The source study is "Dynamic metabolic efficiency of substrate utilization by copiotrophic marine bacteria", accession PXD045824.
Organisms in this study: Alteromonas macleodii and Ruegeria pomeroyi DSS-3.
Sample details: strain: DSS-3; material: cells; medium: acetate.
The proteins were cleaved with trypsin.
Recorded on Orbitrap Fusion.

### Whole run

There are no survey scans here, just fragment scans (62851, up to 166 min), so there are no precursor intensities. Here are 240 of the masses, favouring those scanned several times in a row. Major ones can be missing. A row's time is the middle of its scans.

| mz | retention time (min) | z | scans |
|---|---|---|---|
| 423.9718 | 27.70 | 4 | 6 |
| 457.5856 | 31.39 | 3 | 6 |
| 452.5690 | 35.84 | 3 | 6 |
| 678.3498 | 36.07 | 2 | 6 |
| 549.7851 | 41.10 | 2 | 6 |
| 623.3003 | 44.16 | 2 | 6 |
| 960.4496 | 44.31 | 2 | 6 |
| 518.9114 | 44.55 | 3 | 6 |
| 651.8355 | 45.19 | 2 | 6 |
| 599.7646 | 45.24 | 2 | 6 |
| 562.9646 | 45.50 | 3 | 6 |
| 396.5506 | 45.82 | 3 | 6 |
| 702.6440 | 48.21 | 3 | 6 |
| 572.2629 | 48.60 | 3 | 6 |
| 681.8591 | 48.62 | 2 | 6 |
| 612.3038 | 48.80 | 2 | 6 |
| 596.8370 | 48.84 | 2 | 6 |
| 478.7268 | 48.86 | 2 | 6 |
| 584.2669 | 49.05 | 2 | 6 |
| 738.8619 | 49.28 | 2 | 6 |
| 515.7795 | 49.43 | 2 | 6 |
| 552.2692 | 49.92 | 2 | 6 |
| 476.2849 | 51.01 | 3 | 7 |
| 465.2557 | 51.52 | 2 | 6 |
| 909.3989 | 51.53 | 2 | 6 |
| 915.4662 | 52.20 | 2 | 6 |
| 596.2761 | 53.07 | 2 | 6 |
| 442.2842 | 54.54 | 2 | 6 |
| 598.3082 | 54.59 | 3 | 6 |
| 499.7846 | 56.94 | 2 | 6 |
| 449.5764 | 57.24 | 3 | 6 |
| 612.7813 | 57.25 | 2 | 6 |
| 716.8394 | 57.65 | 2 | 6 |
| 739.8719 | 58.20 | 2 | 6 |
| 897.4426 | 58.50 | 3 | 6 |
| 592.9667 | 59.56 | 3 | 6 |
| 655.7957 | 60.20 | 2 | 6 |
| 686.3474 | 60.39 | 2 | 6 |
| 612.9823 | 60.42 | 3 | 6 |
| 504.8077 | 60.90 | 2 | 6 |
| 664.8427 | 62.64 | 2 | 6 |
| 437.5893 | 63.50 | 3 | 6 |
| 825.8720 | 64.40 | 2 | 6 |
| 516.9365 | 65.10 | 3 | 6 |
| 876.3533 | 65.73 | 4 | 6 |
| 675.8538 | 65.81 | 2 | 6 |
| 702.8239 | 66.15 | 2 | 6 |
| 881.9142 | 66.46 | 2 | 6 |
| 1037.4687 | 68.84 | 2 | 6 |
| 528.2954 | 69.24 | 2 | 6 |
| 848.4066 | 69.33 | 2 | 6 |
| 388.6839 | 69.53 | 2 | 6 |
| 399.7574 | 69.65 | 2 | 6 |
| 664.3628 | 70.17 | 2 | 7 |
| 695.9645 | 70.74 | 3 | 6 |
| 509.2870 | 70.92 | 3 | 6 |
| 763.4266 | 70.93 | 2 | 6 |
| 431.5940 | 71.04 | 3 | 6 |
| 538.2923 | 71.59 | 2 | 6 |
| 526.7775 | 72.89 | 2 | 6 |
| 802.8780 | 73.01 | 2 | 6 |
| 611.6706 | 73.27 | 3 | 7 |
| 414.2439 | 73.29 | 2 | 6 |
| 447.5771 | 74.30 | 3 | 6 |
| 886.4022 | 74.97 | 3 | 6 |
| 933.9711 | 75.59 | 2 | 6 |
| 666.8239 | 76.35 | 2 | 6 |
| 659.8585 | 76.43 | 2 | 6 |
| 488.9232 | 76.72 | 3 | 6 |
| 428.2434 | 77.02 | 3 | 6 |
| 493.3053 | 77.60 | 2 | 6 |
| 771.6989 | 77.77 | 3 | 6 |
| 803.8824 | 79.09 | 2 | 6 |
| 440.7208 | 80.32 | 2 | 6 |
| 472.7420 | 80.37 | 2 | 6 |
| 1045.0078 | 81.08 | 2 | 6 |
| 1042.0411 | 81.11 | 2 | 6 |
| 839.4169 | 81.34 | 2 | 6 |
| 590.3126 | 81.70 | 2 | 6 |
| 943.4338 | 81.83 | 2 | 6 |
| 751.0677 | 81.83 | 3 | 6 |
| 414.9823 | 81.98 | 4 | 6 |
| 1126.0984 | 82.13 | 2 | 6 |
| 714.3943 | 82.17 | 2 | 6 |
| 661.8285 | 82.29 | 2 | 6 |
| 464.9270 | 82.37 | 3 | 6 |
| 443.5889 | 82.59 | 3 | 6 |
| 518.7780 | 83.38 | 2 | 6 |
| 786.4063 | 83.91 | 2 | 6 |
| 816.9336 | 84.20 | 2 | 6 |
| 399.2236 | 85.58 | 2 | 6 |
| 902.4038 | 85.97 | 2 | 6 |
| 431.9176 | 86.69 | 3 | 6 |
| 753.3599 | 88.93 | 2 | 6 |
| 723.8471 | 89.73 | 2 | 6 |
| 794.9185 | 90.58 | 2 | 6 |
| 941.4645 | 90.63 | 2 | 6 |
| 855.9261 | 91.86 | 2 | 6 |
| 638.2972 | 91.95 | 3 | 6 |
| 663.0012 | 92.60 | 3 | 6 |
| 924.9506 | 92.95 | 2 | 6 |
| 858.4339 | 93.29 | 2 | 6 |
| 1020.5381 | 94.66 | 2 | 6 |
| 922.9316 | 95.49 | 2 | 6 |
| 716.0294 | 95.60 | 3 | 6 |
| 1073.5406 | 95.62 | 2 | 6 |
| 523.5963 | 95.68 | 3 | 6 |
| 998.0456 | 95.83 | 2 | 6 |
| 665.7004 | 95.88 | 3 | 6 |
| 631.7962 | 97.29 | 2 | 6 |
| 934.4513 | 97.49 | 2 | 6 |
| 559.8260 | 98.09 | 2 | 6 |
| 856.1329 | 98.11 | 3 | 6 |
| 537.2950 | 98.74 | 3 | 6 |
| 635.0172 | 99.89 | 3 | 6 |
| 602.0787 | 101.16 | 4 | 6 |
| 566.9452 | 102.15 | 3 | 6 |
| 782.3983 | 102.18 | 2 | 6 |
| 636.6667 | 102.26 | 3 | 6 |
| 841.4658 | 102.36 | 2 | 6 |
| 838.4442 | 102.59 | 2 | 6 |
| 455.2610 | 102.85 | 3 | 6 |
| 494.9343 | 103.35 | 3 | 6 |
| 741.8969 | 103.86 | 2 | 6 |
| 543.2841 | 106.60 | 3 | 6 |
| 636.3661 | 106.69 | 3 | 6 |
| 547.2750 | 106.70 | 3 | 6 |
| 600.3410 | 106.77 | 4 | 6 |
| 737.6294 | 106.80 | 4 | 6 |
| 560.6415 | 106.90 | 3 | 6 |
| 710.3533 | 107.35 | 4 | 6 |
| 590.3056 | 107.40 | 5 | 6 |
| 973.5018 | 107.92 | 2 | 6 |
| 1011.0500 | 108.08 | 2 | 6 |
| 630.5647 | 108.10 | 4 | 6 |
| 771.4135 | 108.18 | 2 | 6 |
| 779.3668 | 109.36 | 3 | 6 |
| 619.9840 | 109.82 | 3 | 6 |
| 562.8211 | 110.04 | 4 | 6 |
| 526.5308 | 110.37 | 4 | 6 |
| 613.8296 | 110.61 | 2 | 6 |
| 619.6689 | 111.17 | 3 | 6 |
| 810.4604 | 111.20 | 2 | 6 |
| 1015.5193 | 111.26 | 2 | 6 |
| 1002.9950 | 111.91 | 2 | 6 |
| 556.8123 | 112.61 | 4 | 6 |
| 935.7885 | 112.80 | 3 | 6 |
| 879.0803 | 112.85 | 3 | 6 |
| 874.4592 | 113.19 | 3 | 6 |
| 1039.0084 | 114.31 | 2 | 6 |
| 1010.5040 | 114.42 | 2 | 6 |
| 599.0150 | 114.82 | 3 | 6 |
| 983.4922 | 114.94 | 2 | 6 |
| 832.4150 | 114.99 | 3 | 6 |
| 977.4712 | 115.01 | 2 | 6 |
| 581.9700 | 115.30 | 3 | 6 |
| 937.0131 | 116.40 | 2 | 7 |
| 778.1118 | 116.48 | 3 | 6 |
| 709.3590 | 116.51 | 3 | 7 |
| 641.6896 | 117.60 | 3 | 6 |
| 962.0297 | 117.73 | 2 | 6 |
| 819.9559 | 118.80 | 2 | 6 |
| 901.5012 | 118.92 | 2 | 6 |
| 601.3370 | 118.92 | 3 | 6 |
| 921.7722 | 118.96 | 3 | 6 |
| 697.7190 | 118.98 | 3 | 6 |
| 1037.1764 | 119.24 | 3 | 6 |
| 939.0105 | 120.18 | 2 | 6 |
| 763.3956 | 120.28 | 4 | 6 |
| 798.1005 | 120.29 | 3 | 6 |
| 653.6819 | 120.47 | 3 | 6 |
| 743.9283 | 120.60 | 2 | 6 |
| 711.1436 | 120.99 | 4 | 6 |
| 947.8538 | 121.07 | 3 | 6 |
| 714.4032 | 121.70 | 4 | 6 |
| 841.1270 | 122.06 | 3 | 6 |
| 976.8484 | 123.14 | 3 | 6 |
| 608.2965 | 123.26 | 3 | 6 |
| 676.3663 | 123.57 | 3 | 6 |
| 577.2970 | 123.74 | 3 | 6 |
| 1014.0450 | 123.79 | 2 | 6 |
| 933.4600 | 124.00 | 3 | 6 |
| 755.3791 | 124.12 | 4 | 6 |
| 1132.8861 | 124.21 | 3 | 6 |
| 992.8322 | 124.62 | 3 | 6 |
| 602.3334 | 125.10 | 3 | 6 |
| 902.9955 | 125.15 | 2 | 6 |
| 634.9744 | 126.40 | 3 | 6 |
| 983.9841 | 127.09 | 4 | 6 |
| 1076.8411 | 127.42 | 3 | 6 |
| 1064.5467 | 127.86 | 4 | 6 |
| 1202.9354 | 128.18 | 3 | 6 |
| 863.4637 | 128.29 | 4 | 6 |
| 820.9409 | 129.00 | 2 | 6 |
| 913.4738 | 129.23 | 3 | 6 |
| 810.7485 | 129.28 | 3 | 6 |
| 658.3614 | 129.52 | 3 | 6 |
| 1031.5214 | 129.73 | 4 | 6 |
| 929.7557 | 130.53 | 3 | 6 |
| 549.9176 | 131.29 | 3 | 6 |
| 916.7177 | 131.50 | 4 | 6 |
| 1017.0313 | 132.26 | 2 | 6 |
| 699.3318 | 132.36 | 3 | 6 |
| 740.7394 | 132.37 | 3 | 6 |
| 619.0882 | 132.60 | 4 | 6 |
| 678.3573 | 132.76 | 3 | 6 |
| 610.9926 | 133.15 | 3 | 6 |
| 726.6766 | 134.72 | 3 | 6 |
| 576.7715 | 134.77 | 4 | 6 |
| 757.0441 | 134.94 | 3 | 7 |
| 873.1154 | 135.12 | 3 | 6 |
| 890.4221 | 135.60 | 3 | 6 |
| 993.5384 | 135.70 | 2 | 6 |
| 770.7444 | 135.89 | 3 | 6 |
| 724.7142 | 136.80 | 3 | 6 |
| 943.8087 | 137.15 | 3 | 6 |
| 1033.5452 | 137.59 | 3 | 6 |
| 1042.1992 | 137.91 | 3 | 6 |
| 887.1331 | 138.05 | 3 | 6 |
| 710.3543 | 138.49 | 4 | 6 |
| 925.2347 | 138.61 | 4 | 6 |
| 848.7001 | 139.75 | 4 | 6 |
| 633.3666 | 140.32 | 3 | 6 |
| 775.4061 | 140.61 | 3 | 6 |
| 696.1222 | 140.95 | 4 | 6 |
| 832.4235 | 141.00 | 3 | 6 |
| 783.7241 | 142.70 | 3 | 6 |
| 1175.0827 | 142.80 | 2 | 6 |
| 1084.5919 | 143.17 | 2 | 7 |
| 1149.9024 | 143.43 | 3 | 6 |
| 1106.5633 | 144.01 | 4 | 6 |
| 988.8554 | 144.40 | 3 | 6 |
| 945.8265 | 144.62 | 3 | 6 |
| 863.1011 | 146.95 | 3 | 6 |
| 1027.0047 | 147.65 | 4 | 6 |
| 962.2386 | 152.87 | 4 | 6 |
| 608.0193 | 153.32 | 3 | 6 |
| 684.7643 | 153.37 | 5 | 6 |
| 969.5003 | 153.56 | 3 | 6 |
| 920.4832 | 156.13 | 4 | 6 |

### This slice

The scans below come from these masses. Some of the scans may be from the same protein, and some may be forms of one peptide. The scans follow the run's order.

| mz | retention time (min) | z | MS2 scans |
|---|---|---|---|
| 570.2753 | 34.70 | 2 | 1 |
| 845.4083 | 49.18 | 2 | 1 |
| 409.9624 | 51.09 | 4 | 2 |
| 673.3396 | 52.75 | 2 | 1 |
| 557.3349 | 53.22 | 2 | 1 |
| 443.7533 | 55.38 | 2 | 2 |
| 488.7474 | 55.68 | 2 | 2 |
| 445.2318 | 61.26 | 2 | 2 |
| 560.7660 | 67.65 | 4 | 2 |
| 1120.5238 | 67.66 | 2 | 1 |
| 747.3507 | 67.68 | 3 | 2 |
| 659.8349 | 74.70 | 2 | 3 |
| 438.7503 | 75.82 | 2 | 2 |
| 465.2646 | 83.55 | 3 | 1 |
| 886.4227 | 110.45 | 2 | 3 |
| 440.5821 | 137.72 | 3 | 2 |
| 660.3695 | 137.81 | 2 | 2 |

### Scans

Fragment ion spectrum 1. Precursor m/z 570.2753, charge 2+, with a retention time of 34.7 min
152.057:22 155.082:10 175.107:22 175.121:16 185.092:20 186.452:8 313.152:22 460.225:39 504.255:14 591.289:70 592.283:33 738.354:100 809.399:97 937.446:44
Peaks accounted for:
| m/z | ion |
|---|---|
| 175.12 | y_1 |
| 504.26 | y_4 |
| 591.29 | y_5 |
| 738.35 | y_6 |
| 809.40 | y_7 |
| 937.45 | y_8 |
| 460.23 | y_8-H2O²⁺ |
| 185.09 | b_2-H2O |
| 313.15 | b_3-H2O |
| 175.11 | a_2 |
First choice: TTQAFSQSNR
Probability: 99%

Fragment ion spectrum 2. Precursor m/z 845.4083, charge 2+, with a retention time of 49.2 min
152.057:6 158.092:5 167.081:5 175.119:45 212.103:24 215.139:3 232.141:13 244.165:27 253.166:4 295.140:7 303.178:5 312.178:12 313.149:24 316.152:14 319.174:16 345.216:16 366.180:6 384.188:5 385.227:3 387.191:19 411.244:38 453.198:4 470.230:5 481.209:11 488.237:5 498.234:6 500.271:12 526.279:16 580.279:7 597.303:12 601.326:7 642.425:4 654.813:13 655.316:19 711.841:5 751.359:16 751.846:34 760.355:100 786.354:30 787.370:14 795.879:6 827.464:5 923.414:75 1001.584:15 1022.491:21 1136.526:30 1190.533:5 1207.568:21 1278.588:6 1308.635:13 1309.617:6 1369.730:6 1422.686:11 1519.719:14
Peaks accounted for:
| m/z | ion |
|---|---|
| 175.12 | y_1 |
| 312.18 | y_2 |
| 411.24 | y_3 |
| 526.28 | y_4 |
| 655.32 | y_5 |
| 786.35 | y_6 |
| 923.41 | y_7 |
| 1022.49 | y_8 |
| 1136.53 | y_9 |
| 1207.57 | y_10 |
| 1308.64 | y_11 |
| 654.81 | y_11²⁺ |
| 711.84 | y_12²⁺ |
| 1519.72 | y_13 |
| 760.36 | y_13²⁺ |
| 795.88 | y_14²⁺ |
| 158.09 | y_1-NH3 |
| 453.20 | y_7-H2O²⁺ |
| 1190.53 | y_10-NH3 |
| 751.36 | y_13-H2O²⁺ |
| 751.85 | y_13-NH3²⁺ |
| 787.37 | y_14-NH3²⁺ |
| 212.10 | internal PN |
| 295.14 | internal PNT-H2O |
| 313.15 | internal PNT |
| 384.19 | internal APNT |
| 481.21 | internal EDVH |
| 498.23 | internal PNTAN |
| 597.30 | internal PNTANV |
First choice: VAPNTANVHMEDVHR
Probability: 99%

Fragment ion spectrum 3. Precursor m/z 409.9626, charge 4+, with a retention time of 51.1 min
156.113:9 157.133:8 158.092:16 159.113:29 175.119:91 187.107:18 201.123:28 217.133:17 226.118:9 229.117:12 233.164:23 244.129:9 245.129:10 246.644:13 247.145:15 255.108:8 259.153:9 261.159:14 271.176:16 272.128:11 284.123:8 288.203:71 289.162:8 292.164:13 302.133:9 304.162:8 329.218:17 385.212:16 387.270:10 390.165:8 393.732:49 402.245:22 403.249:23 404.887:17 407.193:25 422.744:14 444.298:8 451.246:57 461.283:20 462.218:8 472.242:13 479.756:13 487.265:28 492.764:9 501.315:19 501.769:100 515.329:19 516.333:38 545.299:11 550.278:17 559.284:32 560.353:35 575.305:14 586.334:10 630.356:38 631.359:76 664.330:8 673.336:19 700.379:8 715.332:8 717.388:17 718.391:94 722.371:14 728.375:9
Peaks accounted for:
| m/z | ion |
|---|---|
| 175.12 | y_1 |
| 288.20 | y_2 |
| 387.27 | y_3 |
| 444.30 | y_4 |
| 501.32 | y_5 |
| 630.36 | y_6 |
| 393.73 | y_7²⁺ |
| 451.25 | y_8²⁺ |
| 501.77 | y_9²⁺ |
| 559.28 | y_10²⁺ |
| 673.34 | y_12²⁺ |
| 292.16 | b_2 |
| 407.19 | b_3 |
| 158.09 | y_1-NH3 |
| 271.18 | y_2-NH3 |
| 492.76 | y_9-H2O²⁺ |
| 550.28 | y_10-H2O²⁺ |
| 664.33 | y_12-H2O²⁺ |
| 728.38 | y_13-H2O²⁺ |
| 390.17 | b_3-NH3 |
| 201.12 | internal DL-CO |
| 229.12 | internal DL |
| 244.13 | internal KD |
| 472.24 | internal KDLD |
First choice: YKDLDTDREGGVIR
Probability: 99%
Probable co-eluting peptide: VSDILNR (2+, m/z 408.73): b_2 187.11, y_2 289.16, b_3 302.13, y_3 402.25, y_4 515.33, y_6 717.39

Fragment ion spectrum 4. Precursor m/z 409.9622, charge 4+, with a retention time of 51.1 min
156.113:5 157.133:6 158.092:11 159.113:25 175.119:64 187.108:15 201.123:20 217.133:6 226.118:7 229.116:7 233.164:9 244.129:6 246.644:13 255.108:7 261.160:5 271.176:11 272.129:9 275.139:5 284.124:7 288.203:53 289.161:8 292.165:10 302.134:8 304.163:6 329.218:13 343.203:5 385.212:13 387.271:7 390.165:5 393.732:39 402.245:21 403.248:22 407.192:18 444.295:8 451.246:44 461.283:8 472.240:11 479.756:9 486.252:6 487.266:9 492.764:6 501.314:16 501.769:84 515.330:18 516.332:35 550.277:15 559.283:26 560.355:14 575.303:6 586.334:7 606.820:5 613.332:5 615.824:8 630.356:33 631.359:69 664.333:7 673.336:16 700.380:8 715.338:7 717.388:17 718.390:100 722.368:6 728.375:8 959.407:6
The same precursor as scan 3 and at about the same time. The peaks in common include that scan's y_4, y_5, y_6, y_7²⁺, y_8²⁺, y_9²⁺, y_10²⁺ and y_12²⁺.
Peaks accounted for:
| m/z | ion |
|---|---|
| 175.12 | y_1 |
| 288.20 | y_2 |
| 387.27 | y_3 |
| 444.30 | y_4 |
| 501.31 | y_5 |
| 630.36 | y_6 |
| 393.73 | y_7²⁺ |
| 451.25 | y_8²⁺ |
| 501.77 | y_9²⁺ |
| 559.28 | y_10²⁺ |
| 615.82 | y_11²⁺ |
| 673.34 | y_12²⁺ |
| 292.17 | b_2 |
| 407.19 | b_3 |
| 158.09 | y_1-NH3 |
| 271.18 | y_2-NH3 |
| 613.33 | y_6-NH3 |
| 492.76 | y_9-H2O²⁺ |
| 550.28 | y_10-H2O²⁺ |
| 606.82 | y_11-H2O²⁺ |
| 664.33 | y_12-H2O²⁺ |
| 728.38 | y_13-H2O²⁺ |
| 275.14 | b_2-NH3 |
| 390.17 | b_3-NH3 |
| 201.12 | internal DL-CO |
| 229.12 | internal DL |
| 244.13 | internal KD |
| 472.24 | internal KDLD |
First choice: YKDLDTDREGGVIR
Probability: 99%
Probable co-eluting peptide: VSDILNR (2+, m/z 408.73): b_2 187.11, y_2 289.16, b_3 302.13, y_3 402.25, y_4 515.33, y_6 717.39

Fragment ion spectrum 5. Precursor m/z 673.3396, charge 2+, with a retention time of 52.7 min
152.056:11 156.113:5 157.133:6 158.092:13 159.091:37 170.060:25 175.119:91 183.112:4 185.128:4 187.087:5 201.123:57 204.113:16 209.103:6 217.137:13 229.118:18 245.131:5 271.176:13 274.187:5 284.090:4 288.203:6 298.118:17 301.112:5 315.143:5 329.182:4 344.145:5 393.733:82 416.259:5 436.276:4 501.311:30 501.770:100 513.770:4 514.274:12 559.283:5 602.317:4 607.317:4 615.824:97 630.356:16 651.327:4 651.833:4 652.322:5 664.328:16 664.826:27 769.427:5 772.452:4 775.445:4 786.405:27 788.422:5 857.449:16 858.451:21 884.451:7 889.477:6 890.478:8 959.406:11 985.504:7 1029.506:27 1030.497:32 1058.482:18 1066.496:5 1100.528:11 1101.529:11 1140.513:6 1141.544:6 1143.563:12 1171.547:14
Relative to scan 4, the neutral mass is about 291.16 Da lighter. Shared peaks include scan 4's y_1, y_2, y_5, y_6, y_7²⁺, y_9²⁺, y_10²⁺ and y_11²⁺.
Peaks accounted for:
| m/z | ion |
|---|---|
| 175.12 | y_1 |
| 288.20 | y_2 |
| 501.31 | y_5 |
| 630.36 | y_6 |
| 393.73 | y_7²⁺ |
| 501.77 | y_9²⁺ |
| 559.28 | y_10²⁺ |
| 615.82 | y_11²⁺ |
| 229.12 | b_2 |
| 344.15 | b_3 |
| 959.41 | b_9 |
| 1058.48 | b_10 |
| 158.09 | y_1-NH3 |
| 271.18 | y_2-NH3 |
| 769.43 | y_7-NH3 |
| 884.45 | y_8-NH3 |
| 985.50 | y_9-NH3 |
| 1100.53 | y_10-NH3 |
| 607.32 | y_11-NH3²⁺ |
| 201.12 | a_2 |
| 664.33 | p-H2O²⁺ |
| 664.83 | p-NH3²⁺ |
| 1101.53 | y_10-NH3 13C |
First choice: DLDTDREGGVIR
Probability: 99%

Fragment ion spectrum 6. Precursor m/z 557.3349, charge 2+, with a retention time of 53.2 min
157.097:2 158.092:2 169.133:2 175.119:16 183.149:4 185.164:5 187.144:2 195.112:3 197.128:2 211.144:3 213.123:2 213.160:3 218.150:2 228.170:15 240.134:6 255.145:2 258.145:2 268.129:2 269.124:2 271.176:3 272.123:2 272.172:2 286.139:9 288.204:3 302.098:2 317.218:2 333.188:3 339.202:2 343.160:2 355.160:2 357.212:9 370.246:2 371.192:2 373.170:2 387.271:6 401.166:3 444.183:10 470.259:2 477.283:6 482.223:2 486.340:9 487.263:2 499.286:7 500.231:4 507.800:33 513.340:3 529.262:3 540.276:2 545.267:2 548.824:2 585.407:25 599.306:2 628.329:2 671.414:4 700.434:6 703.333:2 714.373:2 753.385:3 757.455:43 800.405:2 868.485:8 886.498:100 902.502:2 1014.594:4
Peaks accounted for:
| m/z | ion |
|---|---|
| 175.12 | y_1 |
| 288.20 | y_2 |
| 387.27 | y_3 |
| 486.34 | y_4 |
| 585.41 | y_5 |
| 700.43 | y_6 |
| 757.46 | y_7 |
| 886.50 | y_8 |
| 1014.59 | y_9 |
| 507.80 | y_9²⁺ |
| 228.17 | b_2 |
| 357.21 | b_3 |
| 529.26 | b_5 |
| 628.33 | b_6 |
| 158.09 | y_1-NH3 |
| 271.18 | y_2-NH3 |
| 370.25 | y_3-NH3 |
| 868.49 | y_8-H2O |
| 499.29 | y_9-NH3²⁺ |
| 211.14 | b_2-NH3 |
| 339.20 | b_3-H2O |
| 548.82 | p-NH3²⁺ |
| 185.16 | internal VI-CO |
| 213.16 | internal VI |
| 240.13 | internal KE-H2O |
| 258.15 | internal KE |
| 272.12 | internal GDV |
| 302.10 | internal EGD |
| 371.19 | internal GDVV |
| 401.17 | internal EGDV |
First choice: VKEGDVVVIR
Probability: 99%

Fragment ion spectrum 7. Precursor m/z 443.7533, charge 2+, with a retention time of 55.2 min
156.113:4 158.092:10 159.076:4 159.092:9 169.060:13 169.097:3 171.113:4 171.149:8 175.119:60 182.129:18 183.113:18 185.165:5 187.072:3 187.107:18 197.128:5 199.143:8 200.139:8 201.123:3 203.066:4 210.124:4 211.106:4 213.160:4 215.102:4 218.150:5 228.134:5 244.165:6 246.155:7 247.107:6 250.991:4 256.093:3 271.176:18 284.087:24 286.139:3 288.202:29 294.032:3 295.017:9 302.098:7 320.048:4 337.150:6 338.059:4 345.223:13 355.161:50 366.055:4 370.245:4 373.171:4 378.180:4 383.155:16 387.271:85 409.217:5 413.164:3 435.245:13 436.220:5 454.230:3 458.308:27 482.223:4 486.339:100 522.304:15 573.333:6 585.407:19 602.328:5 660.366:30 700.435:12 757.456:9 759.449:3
Relative to scan 6, this peptide measures about 227.16 Da lighter. Recurring here: scan 6's y_1, y_2, y_3, y_4, y_5, y_6 and y_7. Moved by the same mass: that scan's b_5 to 302.10 (b_3 here).
Peaks accounted for:
| m/z | ion |
|---|---|
| 175.12 | y_1 |
| 288.20 | y_2 |
| 387.27 | y_3 |
| 486.34 | y_4 |
| 585.41 | y_5 |
| 700.44 | y_6 |
| 757.46 | y_7 |
| 187.07 | b_2 |
| 302.10 | b_3 |
| 158.09 | y_1-NH3 |
| 271.18 | y_2-NH3 |
| 370.25 | y_3-NH3 |
| 169.06 | b_2-H2O |
| 284.09 | b_3-H2O |
| 383.16 | b_4-H2O |
| 482.22 | b_5-H2O |
| 159.08 | a_2 |
| 171.15 | internal VV-CO |
| 185.17 | internal VI-CO |
| 187.11 | internal DV-CO |
| 199.14 | internal VV |
| 213.16 | internal VI |
| 215.10 | internal DV |
First choice: EGDVVVIR
Probability: 99%

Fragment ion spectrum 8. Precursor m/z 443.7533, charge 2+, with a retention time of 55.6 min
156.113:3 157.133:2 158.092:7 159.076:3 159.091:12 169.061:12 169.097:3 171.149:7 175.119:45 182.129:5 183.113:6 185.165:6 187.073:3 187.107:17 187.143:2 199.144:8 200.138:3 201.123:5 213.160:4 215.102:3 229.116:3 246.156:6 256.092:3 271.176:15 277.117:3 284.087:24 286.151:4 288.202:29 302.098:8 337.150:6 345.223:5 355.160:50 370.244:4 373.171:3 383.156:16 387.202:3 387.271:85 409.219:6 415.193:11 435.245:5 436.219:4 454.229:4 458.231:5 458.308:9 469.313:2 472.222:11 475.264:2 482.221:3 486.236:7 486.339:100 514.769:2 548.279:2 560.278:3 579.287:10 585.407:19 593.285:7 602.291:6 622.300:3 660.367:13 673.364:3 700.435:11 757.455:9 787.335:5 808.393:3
Same precursor as scan 7 and at about the same time. Recurring here: that scan's b_3, y_1, y_2, y_3, y_4, y_5, y_6 and y_7.
Peaks accounted for:
| m/z | ion |
|---|---|
| 175.12 | y_1 |
| 288.20 | y_2 |
| 387.27 | y_3 |
| 486.34 | y_4 |
| 585.41 | y_5 |
| 700.44 | y_6 |
| 757.46 | y_7 |
| 187.07 | b_2 |
| 302.10 | b_3 |
| 158.09 | y_1-NH3 |
| 271.18 | y_2-NH3 |
| 370.24 | y_3-NH3 |
| 469.31 | y_4-NH3 |
| 169.06 | b_2-H2O |
| 284.09 | b_3-H2O |
| 383.16 | b_4-H2O |
| 482.22 | b_5-H2O |
| 159.08 | a_2 |
| 171.15 | internal VV-CO |
| 185.17 | internal VI-CO |
| 187.11 | internal DV-CO |
| 199.14 | internal VV |
| 213.16 | internal VI |
| 215.10 | internal DV |
First choice: EGDVVVIR
Probability: 99%

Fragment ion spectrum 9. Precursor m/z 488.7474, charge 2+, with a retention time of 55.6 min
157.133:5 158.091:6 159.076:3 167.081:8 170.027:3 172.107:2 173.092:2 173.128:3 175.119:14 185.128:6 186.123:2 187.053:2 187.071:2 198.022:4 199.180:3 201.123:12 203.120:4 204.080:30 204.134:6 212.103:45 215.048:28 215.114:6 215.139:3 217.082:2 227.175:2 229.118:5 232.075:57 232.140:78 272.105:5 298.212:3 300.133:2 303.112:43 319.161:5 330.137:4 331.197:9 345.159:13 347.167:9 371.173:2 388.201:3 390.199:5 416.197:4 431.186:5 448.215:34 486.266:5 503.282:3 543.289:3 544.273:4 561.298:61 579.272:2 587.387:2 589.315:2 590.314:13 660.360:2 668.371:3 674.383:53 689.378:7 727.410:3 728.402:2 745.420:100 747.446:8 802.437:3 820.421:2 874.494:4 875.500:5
Peaks accounted for:
| m/z | ion |
|---|---|
| 175.12 | y_1 |
| 232.14 | y_2 |
| 347.17 | y_3 |
| 448.22 | y_4 |
| 561.30 | y_5 |
| 674.38 | y_6 |
| 745.42 | y_7 |
| 232.08 | b_2 |
| 303.11 | b_3 |
| 416.20 | b_4 |
| 158.09 | y_1-NH3 |
| 215.11 | y_2-NH3 |
| 330.14 | y_3-NH3 |
| 431.19 | y_4-NH3 |
| 543.29 | y_5-H2O |
| 544.27 | y_5-NH3 |
| 727.41 | y_7-H2O |
| 204.08 | a_2 |
| 388.20 | a_4 |
| 157.13 | internal AL-CO |
| 185.13 | internal AL |
| 199.18 | internal LL-CO |
| 215.14 | internal LT |
| 217.08 | internal TD |
| 227.18 | internal LL |
| 298.21 | internal ALL |
| 345.16 | internal C[+57.0215]AL |
First choice: AC[+57.0215]ALLTDGR
Probability: 99%

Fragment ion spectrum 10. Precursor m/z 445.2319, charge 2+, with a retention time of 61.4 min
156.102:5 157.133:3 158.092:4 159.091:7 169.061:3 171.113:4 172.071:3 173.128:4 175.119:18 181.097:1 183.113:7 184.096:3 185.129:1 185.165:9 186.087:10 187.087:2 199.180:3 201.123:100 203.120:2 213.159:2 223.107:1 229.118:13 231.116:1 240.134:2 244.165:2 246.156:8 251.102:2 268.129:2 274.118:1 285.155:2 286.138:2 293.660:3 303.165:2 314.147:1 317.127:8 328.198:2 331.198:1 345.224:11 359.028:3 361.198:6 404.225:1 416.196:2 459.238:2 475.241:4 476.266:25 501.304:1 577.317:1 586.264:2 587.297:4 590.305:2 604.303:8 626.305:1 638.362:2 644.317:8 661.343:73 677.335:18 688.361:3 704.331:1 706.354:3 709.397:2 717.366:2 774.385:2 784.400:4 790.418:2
Peaks accounted for:
| m/z | ion |
|---|---|
| 175.12 | y_1 |
| 246.16 | y_2 |
| 345.22 | y_3 |
| 476.27 | y_4 |
| 661.34 | y_6 |
| 229.12 | b_2 |
| 286.14 | b_3 |
| 158.09 | y_1-NH3 |
| 328.20 | y_3-NH3 |
| 459.24 | y_4-NH3 |
| 587.30 | y_5-NH3 |
| 268.13 | b_3-H2O |
| 201.12 | a_2 |
| 171.11 | internal LG |
| 186.09 | internal GQ |
| 203.12 | internal MV-CO |
| 231.12 | internal MV |
| 317.13 | internal GQM |
| 416.20 | internal GQMV |
First choice: DLGQMVAR
Probability: 99%
Probable co-eluting peptide: VISWQTR (2+, m/z 445.25): b_2 213.16, y_3 404.23, y_4 590.31, y_5 677.34, y_6 790.42

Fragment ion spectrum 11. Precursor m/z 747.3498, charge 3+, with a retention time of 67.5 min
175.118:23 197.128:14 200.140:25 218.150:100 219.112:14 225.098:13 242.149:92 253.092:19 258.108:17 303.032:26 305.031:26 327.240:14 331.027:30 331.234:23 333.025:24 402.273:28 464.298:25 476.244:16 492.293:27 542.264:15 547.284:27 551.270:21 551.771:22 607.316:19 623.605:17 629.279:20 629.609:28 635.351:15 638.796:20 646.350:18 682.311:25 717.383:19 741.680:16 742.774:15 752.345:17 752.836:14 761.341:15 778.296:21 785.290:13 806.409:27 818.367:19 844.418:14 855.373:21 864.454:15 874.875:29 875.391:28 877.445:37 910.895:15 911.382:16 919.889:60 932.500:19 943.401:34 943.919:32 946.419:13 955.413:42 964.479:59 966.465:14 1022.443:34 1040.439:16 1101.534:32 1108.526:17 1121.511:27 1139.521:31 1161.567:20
Peaks accounted for:
| m/z | ion |
|---|---|
| 218.15 | y_2 |
| 331.23 | y_3 |
| 402.27 | y_4 |
| 806.41 | y_8 |
| 877.45 | y_9 |
| 964.48 | y_10 |
| 1101.53 | y_11 |
| 551.27 | y_11²⁺ |
| 874.88 | y_17²⁺ |
| 943.40 | y_18²⁺ |
| 242.15 | b_3 |
| 492.29 | b_5 |
| 607.32 | b_6 |
| 1040.44 | b_10 |
| 1139.52 | b_11 |
| 638.80 | b_12²⁺ |
| 682.31 | b_13²⁺ |
| 761.34 | b_15²⁺ |
| 855.37 | b_17²⁺ |
| 919.89 | b_18²⁺ |
| 955.41 | b_19²⁺ |
| 200.14 | y_2-H2O |
| 542.26 | y_11-H2O²⁺ |
| 1022.44 | b_10-H2O |
| 1121.51 | b_11-H2O |
| 752.35 | b_15-H2O²⁺ |
| 910.90 | b_18-H2O²⁺ |
| 946.42 | b_19-H2O²⁺ |
| 464.30 | a_5 |
| 741.68 | p-NH3³⁺ |
| 225.10 | internal HS |
| 253.09 | internal HD |
| 258.11 | internal GEA |
| 551.77 | y_11²⁺ 13C |
First choice: AGLLHDDC[+57.0215]GTVHSASMGEAIAK
Probability: 99%

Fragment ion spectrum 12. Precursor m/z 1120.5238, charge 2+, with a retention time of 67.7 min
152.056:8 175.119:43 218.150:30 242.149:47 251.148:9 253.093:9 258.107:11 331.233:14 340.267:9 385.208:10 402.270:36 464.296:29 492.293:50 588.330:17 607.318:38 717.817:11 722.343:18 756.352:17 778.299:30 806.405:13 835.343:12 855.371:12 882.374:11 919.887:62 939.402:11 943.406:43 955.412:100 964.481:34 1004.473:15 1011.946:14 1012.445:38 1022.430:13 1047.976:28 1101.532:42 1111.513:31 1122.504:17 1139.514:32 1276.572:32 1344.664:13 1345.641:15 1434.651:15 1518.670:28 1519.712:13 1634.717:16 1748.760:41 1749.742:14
The same neutral mass as scan 11, at another charge and at about the same time. The peaks in common include scan 11's b_19²⁺, y_2, y_3, y_4, y_8, y_10, y_11 and y_18²⁺.
Peaks accounted for:
| m/z | ion |
|---|---|
| 218.15 | y_2 |
| 331.23 | y_3 |
| 402.27 | y_4 |
| 588.33 | y_6 |
| 806.41 | y_8 |
| 964.48 | y_10 |
| 1101.53 | y_11 |
| 1748.76 | y_17 |
| 943.41 | y_18²⁺ |
| 242.15 | b_3 |
| 492.29 | b_5 |
| 607.32 | b_6 |
| 722.34 | b_7 |
| 882.37 | b_8 |
| 939.40 | b_9 |
| 1139.51 | b_11 |
| 1276.57 | b_12 |
| 1434.65 | b_14 |
| 717.82 | b_14²⁺ |
| 855.37 | b_17²⁺ |
| 919.89 | b_18²⁺ |
| 955.41 | b_19²⁺ |
| 1011.95 | b_20²⁺ |
| 1047.98 | y_20-NH3²⁺ |
| 1022.43 | b_10-H2O |
| 1634.72 | b_16-H2O |
| 464.30 | a_5 |
| 1111.51 | p-H2O²⁺ |
| 251.15 | internal LH |
| 253.09 | internal HD |
| 258.11 | internal GEA |
| 385.21 | internal EAIA |
First choice: AGLLHDDC[+57.0215]GTVHSASMGEAIAK
Probability: 99%

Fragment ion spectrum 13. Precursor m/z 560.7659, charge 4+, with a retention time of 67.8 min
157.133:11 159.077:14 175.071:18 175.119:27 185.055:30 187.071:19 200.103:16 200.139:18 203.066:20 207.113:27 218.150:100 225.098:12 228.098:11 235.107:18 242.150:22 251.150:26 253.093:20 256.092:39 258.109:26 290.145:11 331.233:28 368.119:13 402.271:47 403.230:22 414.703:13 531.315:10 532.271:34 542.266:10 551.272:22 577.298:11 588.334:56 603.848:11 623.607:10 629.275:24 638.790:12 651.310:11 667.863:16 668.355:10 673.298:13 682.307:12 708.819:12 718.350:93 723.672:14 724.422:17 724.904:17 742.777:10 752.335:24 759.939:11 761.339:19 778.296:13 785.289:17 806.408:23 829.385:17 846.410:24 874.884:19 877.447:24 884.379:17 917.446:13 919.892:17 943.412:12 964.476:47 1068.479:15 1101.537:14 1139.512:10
Same neutral mass as scan 12, at another charge and at about the same time. Shared peaks include that scan's y_2, y_3, y_4, y_6, y_8, y_10, y_11 and y_18²⁺.
Peaks accounted for:
| m/z | ion |
|---|---|
| 218.15 | y_2 |
| 331.23 | y_3 |
| 402.27 | y_4 |
| 531.32 | y_5 |
| 588.33 | y_6 |
| 806.41 | y_8 |
| 877.45 | y_9 |
| 964.48 | y_10 |
| 1101.54 | y_11 |
| 551.27 | y_11²⁺ |
| 874.88 | y_17²⁺ |
| 943.41 | y_18²⁺ |
| 629.28 | y_18³⁺ |
| 723.67 | y_21³⁺ |
| 242.15 | b_3 |
| 1139.51 | b_11 |
| 638.79 | b_12²⁺ |
| 682.31 | b_13²⁺ |
| 761.34 | b_15²⁺ |
| 919.89 | b_18²⁺ |
| 200.14 | y_2-H2O |
| 542.27 | y_11-H2O²⁺ |
| 673.30 | b_13-H2O²⁺ |
| 708.82 | b_14-H2O²⁺ |
| 752.34 | b_15-H2O²⁺ |
| 159.08 | internal GT |
| 187.07 | internal GE |
| 225.10 | internal HS |
| 251.15 | internal LH |
| 253.09 | internal HD |
| 258.11 | internal GEA |
| 368.12 | internal HDD |
First choice: AGLLHDDC[+57.0215]GTVHSASMGEAIAK
Probability: 99%
Probable co-eluting peptide: DSAQWELDR (2+, m/z 560.26): y_1 175.12, b_2 203.07, y_2 290.15, y_3 403.23, y_4 532.27, y_5 718.35, y_6 846.41, y_7 917.45

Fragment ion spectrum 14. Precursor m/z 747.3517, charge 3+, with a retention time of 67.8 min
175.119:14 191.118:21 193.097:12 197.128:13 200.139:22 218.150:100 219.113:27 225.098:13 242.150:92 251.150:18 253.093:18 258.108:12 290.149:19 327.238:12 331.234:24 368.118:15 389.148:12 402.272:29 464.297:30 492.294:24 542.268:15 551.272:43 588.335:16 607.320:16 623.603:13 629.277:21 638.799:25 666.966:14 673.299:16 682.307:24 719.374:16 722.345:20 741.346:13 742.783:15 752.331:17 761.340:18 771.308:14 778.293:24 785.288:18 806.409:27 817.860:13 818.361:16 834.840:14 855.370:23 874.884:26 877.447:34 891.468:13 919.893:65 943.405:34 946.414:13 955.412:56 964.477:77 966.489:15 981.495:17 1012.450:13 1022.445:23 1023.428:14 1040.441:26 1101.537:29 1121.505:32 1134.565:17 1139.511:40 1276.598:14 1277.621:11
The same neutral mass as scan 12, in a different charge state and at about the same time. Shared peaks include scan 12's y_2, y_3, y_4, y_6, y_8, y_10, y_11 and y_18²⁺.
Peaks accounted for:
| m/z | ion |
|---|---|
| 218.15 | y_2 |
| 331.23 | y_3 |
| 402.27 | y_4 |
| 588.34 | y_6 |
| 719.37 | y_7 |
| 806.41 | y_8 |
| 877.45 | y_9 |
| 964.48 | y_10 |
| 1101.54 | y_11 |
| 551.27 | y_11²⁺ |
| 874.88 | y_17²⁺ |
| 943.41 | y_18²⁺ |
| 242.15 | b_3 |
| 492.29 | b_5 |
| 607.32 | b_6 |
| 722.35 | b_7 |
| 1040.44 | b_10 |
| 1139.51 | b_11 |
| 682.31 | b_13²⁺ |
| 761.34 | b_15²⁺ |
| 855.37 | b_17²⁺ |
| 919.89 | b_18²⁺ |
| 955.41 | b_19²⁺ |
| 200.14 | y_2-H2O |
| 542.27 | y_11-H2O²⁺ |
| 1022.45 | b_10-H2O |
| 1121.51 | b_11-H2O |
| 673.30 | b_13-H2O²⁺ |
| 752.33 | b_15-H2O²⁺ |
| 817.86 | b_16-H2O²⁺ |
| 946.41 | b_19-H2O²⁺ |
| 464.30 | a_5 |
| 1012.45 | a_10 |
| 741.35 | p-H2O³⁺ |
| 225.10 | internal HS |
| 251.15 | internal LH |
| 253.09 | internal HD |
| 258.11 | internal GEA |
| 368.12 | internal HDD |
| 389.15 | internal MGEA |
| 818.36 | b_16-H2O²⁺ 13C |
First choice: AGLLHDDC[+57.0215]GTVHSASMGEAIAK
Probability: 99%

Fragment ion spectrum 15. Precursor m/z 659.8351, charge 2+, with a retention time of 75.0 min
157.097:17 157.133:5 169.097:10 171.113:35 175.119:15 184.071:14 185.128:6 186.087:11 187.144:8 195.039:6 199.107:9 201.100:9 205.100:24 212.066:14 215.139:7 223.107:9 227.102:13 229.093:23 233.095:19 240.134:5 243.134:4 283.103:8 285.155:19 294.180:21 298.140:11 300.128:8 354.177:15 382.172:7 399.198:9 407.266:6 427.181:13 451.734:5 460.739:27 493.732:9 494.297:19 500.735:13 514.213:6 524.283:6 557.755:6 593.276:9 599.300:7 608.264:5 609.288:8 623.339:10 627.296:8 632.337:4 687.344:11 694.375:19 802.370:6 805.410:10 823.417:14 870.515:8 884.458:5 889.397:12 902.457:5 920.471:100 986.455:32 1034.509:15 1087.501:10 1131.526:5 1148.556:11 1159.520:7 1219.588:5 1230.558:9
Peaks accounted for:
| m/z | ion |
|---|---|
| 294.18 | y_2 |
| 407.27 | y_3 |
| 494.30 | y_4 |
| 623.34 | y_5 |
| 694.38 | y_6 |
| 823.42 | y_7 |
| 920.47 | y_8 |
| 460.74 | y_8²⁺ |
| 1034.51 | y_9 |
| 1148.56 | y_10 |
| 1219.59 | y_11 |
| 171.11 | b_2 |
| 285.16 | b_3 |
| 399.20 | b_4 |
| 805.41 | y_7-H2O |
| 902.46 | y_8-H2O |
| 451.73 | y_8-H2O²⁺ |
| 1131.53 | y_10-NH3 |
| 382.17 | b_4-NH3 |
| 608.26 | b_6-NH3 |
| 186.09 | internal AN |
| 199.11 | internal PE-CO |
| 201.10 | internal NN-CO |
| 227.10 | internal PE |
| 229.09 | internal NN |
| 298.14 | internal PEA |
| 300.13 | internal ANN |
| 427.18 | internal PEAE |
| 514.21 | internal PEAES |
| 627.30 | internal PEAESL |
First choice: VANNPEAESLFK
Probability: 99%
Probable co-eluting peptide: TMTPSDYTTFR (2+, m/z 660.30): y_1 175.12, b_2 233.10, y_4 524.28, y_5 687.34, y_6 802.37, y_7 889.40, y_8 986.46, y_9 1087.50

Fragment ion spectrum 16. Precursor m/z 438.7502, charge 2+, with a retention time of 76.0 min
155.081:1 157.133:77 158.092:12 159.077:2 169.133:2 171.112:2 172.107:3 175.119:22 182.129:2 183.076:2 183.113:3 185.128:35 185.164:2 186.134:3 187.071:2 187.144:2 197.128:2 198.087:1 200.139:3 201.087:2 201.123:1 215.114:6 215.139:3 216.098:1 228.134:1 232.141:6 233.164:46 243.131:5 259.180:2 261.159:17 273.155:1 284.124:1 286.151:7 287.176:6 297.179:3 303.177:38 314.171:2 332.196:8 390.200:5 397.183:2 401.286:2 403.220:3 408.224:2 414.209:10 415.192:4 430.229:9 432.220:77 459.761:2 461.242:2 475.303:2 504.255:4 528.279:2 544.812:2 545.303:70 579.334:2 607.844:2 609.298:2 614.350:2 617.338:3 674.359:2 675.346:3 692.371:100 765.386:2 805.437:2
Peaks accounted for:
| m/z | ion |
|---|---|
| 175.12 | y_1 |
| 232.14 | y_2 |
| 303.18 | y_3 |
| 432.22 | y_4 |
| 545.30 | y_5 |
| 273.16 | y_5²⁺ |
| 692.37 | y_6 |
| 185.13 | b_2 |
| 332.20 | b_3 |
| 158.09 | y_1-NH3 |
| 215.11 | y_2-NH3 |
| 286.15 | y_3-NH3 |
| 414.21 | y_4-H2O |
| 415.19 | y_4-NH3 |
| 528.28 | y_5-NH3 |
| 674.36 | y_6-H2O |
| 675.35 | y_6-NH3 |
| 157.13 | a_2 |
| 183.08 | internal EA-H2O |
| 201.09 | internal EA |
| 215.14 | internal LE-CO |
| 233.16 | internal LF-CO |
| 243.13 | internal LE |
| 261.16 | internal LF |
| 314.17 | internal LEA |
| 390.20 | internal FLE |
| 461.24 | internal FLEA |
| 186.13 | b_2 13C |
First choice: ALFLEAGR
Probability: 99%

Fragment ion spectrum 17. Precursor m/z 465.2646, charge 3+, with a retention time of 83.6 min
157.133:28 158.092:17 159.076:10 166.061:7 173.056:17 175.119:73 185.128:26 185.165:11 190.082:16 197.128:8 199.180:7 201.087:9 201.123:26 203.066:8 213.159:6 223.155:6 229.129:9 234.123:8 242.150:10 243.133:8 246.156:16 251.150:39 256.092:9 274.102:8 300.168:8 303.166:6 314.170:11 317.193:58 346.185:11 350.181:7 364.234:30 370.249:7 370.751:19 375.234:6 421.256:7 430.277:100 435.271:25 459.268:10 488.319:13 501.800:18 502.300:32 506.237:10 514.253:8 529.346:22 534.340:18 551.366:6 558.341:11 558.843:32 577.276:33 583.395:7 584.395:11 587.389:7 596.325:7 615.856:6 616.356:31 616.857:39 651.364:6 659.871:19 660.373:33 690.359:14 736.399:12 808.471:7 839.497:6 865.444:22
Peaks accounted for:
| m/z | ion |
|---|---|
| 175.12 | y_1 |
| 246.16 | y_2 |
| 317.19 | y_3 |
| 430.28 | y_4 |
| 529.35 | y_5 |
| 251.15 | b_2 |
| 364.23 | b_3 |
| 435.27 | b_4 |
| 534.34 | b_5 |
| 736.40 | b_7 |
| 865.44 | b_8 |
| 158.09 | y_1-NH3 |
| 229.13 | y_2-NH3 |
| 300.17 | y_3-NH3 |
| 223.16 | a_2 |
| 157.13 | internal LA-CO |
| 185.13 | internal LA |
| 185.17 | internal VL-CO |
| 203.07 | internal SD |
| 213.16 | internal VL |
| 421.26 | internal HLAV |
First choice: IHLAVSDEVLAAR
Probability: 99%
Probable co-eluting peptide: LRIPAQEVILSR (3+, m/z 465.62): y_3 375.23, y_4 488.32, b_5 551.37, y_5 587.39, b_7 808.47

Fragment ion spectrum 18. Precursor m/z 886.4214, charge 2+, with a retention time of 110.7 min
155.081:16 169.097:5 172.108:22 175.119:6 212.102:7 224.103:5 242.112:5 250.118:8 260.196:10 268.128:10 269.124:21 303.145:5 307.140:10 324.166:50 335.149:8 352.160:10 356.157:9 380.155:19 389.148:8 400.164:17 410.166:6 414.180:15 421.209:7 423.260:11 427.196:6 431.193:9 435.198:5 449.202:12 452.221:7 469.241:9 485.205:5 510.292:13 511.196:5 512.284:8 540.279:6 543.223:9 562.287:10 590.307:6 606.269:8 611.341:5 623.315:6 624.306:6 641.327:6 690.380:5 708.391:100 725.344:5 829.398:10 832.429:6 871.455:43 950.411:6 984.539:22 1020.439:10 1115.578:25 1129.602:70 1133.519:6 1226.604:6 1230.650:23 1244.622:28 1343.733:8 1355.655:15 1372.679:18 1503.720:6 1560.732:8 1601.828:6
Peaks accounted for:
| m/z | ion |
|---|---|
| 260.20 | y_2 |
| 423.26 | y_3 |
| 510.29 | y_4 |
| 611.34 | y_5 |
| 708.39 | y_6 |
| 871.46 | y_7 |
| 984.54 | y_8 |
| 1115.58 | y_9 |
| 1244.62 | y_10 |
| 1372.68 | y_11 |
| 1503.72 | y_12 |
| 1560.73 | y_13 |
| 829.40 | y_14²⁺ |
| 212.10 | b_3 |
| 269.12 | b_4 |
| 400.16 | b_5 |
| 690.38 | y_6-H2O |
| 1226.60 | y_10-H2O |
| 1355.66 | y_11-NH3 |
| 511.20 | b_6-NH3 |
| 155.08 | internal GP |
| 389.15 | internal MQE |
| 414.18 | internal PGMQ |
| 449.20 | internal YPTS |
| 543.22 | internal PGMQE |
| 562.29 | internal PTSYL |
First choice: GGPGMQEMLYPTSYLK
Probability: 99%
Probable co-eluting peptide: APGSNLTPSLLEAAAMAR (2+, m/z 885.46): b_2 169.10, y_1 175.12, b_5 427.20, b_6 540.28, y_6 590.31, b_7 641.33, y_8 832.43, y_11 1129.60, y_12 1230.65, y_13 1343.73, y_16 1601.83

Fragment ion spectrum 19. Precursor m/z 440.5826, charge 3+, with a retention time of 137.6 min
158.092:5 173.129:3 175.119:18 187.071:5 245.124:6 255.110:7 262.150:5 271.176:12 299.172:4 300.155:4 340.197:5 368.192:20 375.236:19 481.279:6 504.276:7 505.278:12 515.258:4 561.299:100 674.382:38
Peaks accounted for:
| m/z | ion |
|---|---|
| 175.12 | y_1 |
| 262.15 | y_2 |
| 375.24 | y_3 |
| 504.28 | y_4 |
| 561.30 | y_5 |
| 674.38 | y_6 |
| 299.17 | b_4 |
| 245.12 | y_2-NH3 |
| 515.26 | b_6-H2O |
| 158.09 | a_3 |
| 271.18 | a_4 |
| 187.07 | internal GE |
| 300.16 | internal LGE |
First choice: AGGIFSILGELSR
Probability: 99%

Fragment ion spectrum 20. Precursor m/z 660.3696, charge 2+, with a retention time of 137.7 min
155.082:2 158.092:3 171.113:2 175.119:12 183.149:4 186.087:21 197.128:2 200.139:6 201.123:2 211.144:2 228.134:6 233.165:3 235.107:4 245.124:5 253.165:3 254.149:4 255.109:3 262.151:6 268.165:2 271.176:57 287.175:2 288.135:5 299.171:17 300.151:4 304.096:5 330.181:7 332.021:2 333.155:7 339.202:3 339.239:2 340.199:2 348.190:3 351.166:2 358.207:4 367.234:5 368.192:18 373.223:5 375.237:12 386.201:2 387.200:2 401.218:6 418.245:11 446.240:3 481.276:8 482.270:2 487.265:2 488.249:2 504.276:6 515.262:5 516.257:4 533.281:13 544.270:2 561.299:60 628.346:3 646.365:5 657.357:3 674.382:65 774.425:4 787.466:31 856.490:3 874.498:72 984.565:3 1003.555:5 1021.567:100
The same neutral mass as scan 19, in a different charge state and at about the same time. Shared peaks include scan 19's b_4, y_1, y_2, y_3, y_4, y_5 and y_6.
Peaks accounted for:
| m/z | ion |
|---|---|
| 175.12 | y_1 |
| 262.15 | y_2 |
| 375.24 | y_3 |
| 504.28 | y_4 |
| 561.30 | y_5 |
| 674.38 | y_6 |
| 787.47 | y_7 |
| 874.50 | y_8 |
| 1021.57 | y_9 |
| 186.09 | b_3 |
| 299.17 | b_4 |
| 446.24 | b_5 |
| 245.12 | y_2-NH3 |
| 358.21 | y_3-NH3 |
| 544.27 | y_5-NH3 |
| 657.36 | y_6-NH3 |
| 856.49 | y_8-H2O |
| 1003.56 | y_9-H2O |
| 515.26 | b_6-H2O |
| 628.35 | b_7-H2O |
| 158.09 | a_3 |
| 271.18 | a_4 |
| 418.25 | a_5 |
| 171.11 | internal GI |
| 201.12 | internal SI |
| 228.13 | internal GGI |
| 235.11 | internal FS |
| 330.18 | internal IFS-H2O |
| 348.19 | internal IFS |
First choice: AGGIFSILGELSR
Probability: 99%

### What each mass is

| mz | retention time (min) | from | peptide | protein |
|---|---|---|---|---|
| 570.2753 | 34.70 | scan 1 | TTQAFSQSNR | ilvD |
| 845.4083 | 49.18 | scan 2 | VAPNTANVHMEDVHR | ilvD |
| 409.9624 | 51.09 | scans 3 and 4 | YKDLDTDREGGVIR | ilvD |
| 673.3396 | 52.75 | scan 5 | DLDTDREGGVIR | ilvD |
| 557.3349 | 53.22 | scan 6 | VKEGDVVVIR | ilvD |
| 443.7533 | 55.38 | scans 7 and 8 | EGDVVVIR | ilvD |
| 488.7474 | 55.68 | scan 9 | AC[+57.0215]ALLTDGR | ilvD |
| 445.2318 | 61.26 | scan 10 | DLGQMVAR | ilvD |
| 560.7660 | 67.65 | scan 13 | AGLLHDDC[+57.0215]GTVHSASMGEAIAK | ilvD |
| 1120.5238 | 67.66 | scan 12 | AGLLHDDC[+57.0215]GTVHSASMGEAIAK | ilvD |
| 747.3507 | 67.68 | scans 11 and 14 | AGLLHDDC[+57.0215]GTVHSASMGEAIAK | ilvD |
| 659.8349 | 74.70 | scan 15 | VANNPEAESLFK | ilvD |
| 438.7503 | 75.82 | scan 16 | ALFLEAGR | ilvD |
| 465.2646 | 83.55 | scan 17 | IHLAVSDEVLAAR | ilvD |
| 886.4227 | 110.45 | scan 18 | GGPGMQEMLYPTSYLK | ilvD |
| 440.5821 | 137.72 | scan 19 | AGGIFSILGELSR | ilvD |
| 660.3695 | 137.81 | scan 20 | AGGIFSILGELSR | ilvD |

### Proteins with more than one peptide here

- Scans 1, 2, 3, 4, 5, 6, 7, 8, 9, 10, 11, 12, 13, 14, 15, 16, 17, 18, 19 and 20: 14 peptides of Dihydroxy-acid dehydratase (ilvD, Q5LN98). These scans cover residues 55-62, 231-238, 315-364, 369-380, 388-411, 471-480, 486-501, 508-516 and 557-569 of its 610 residues.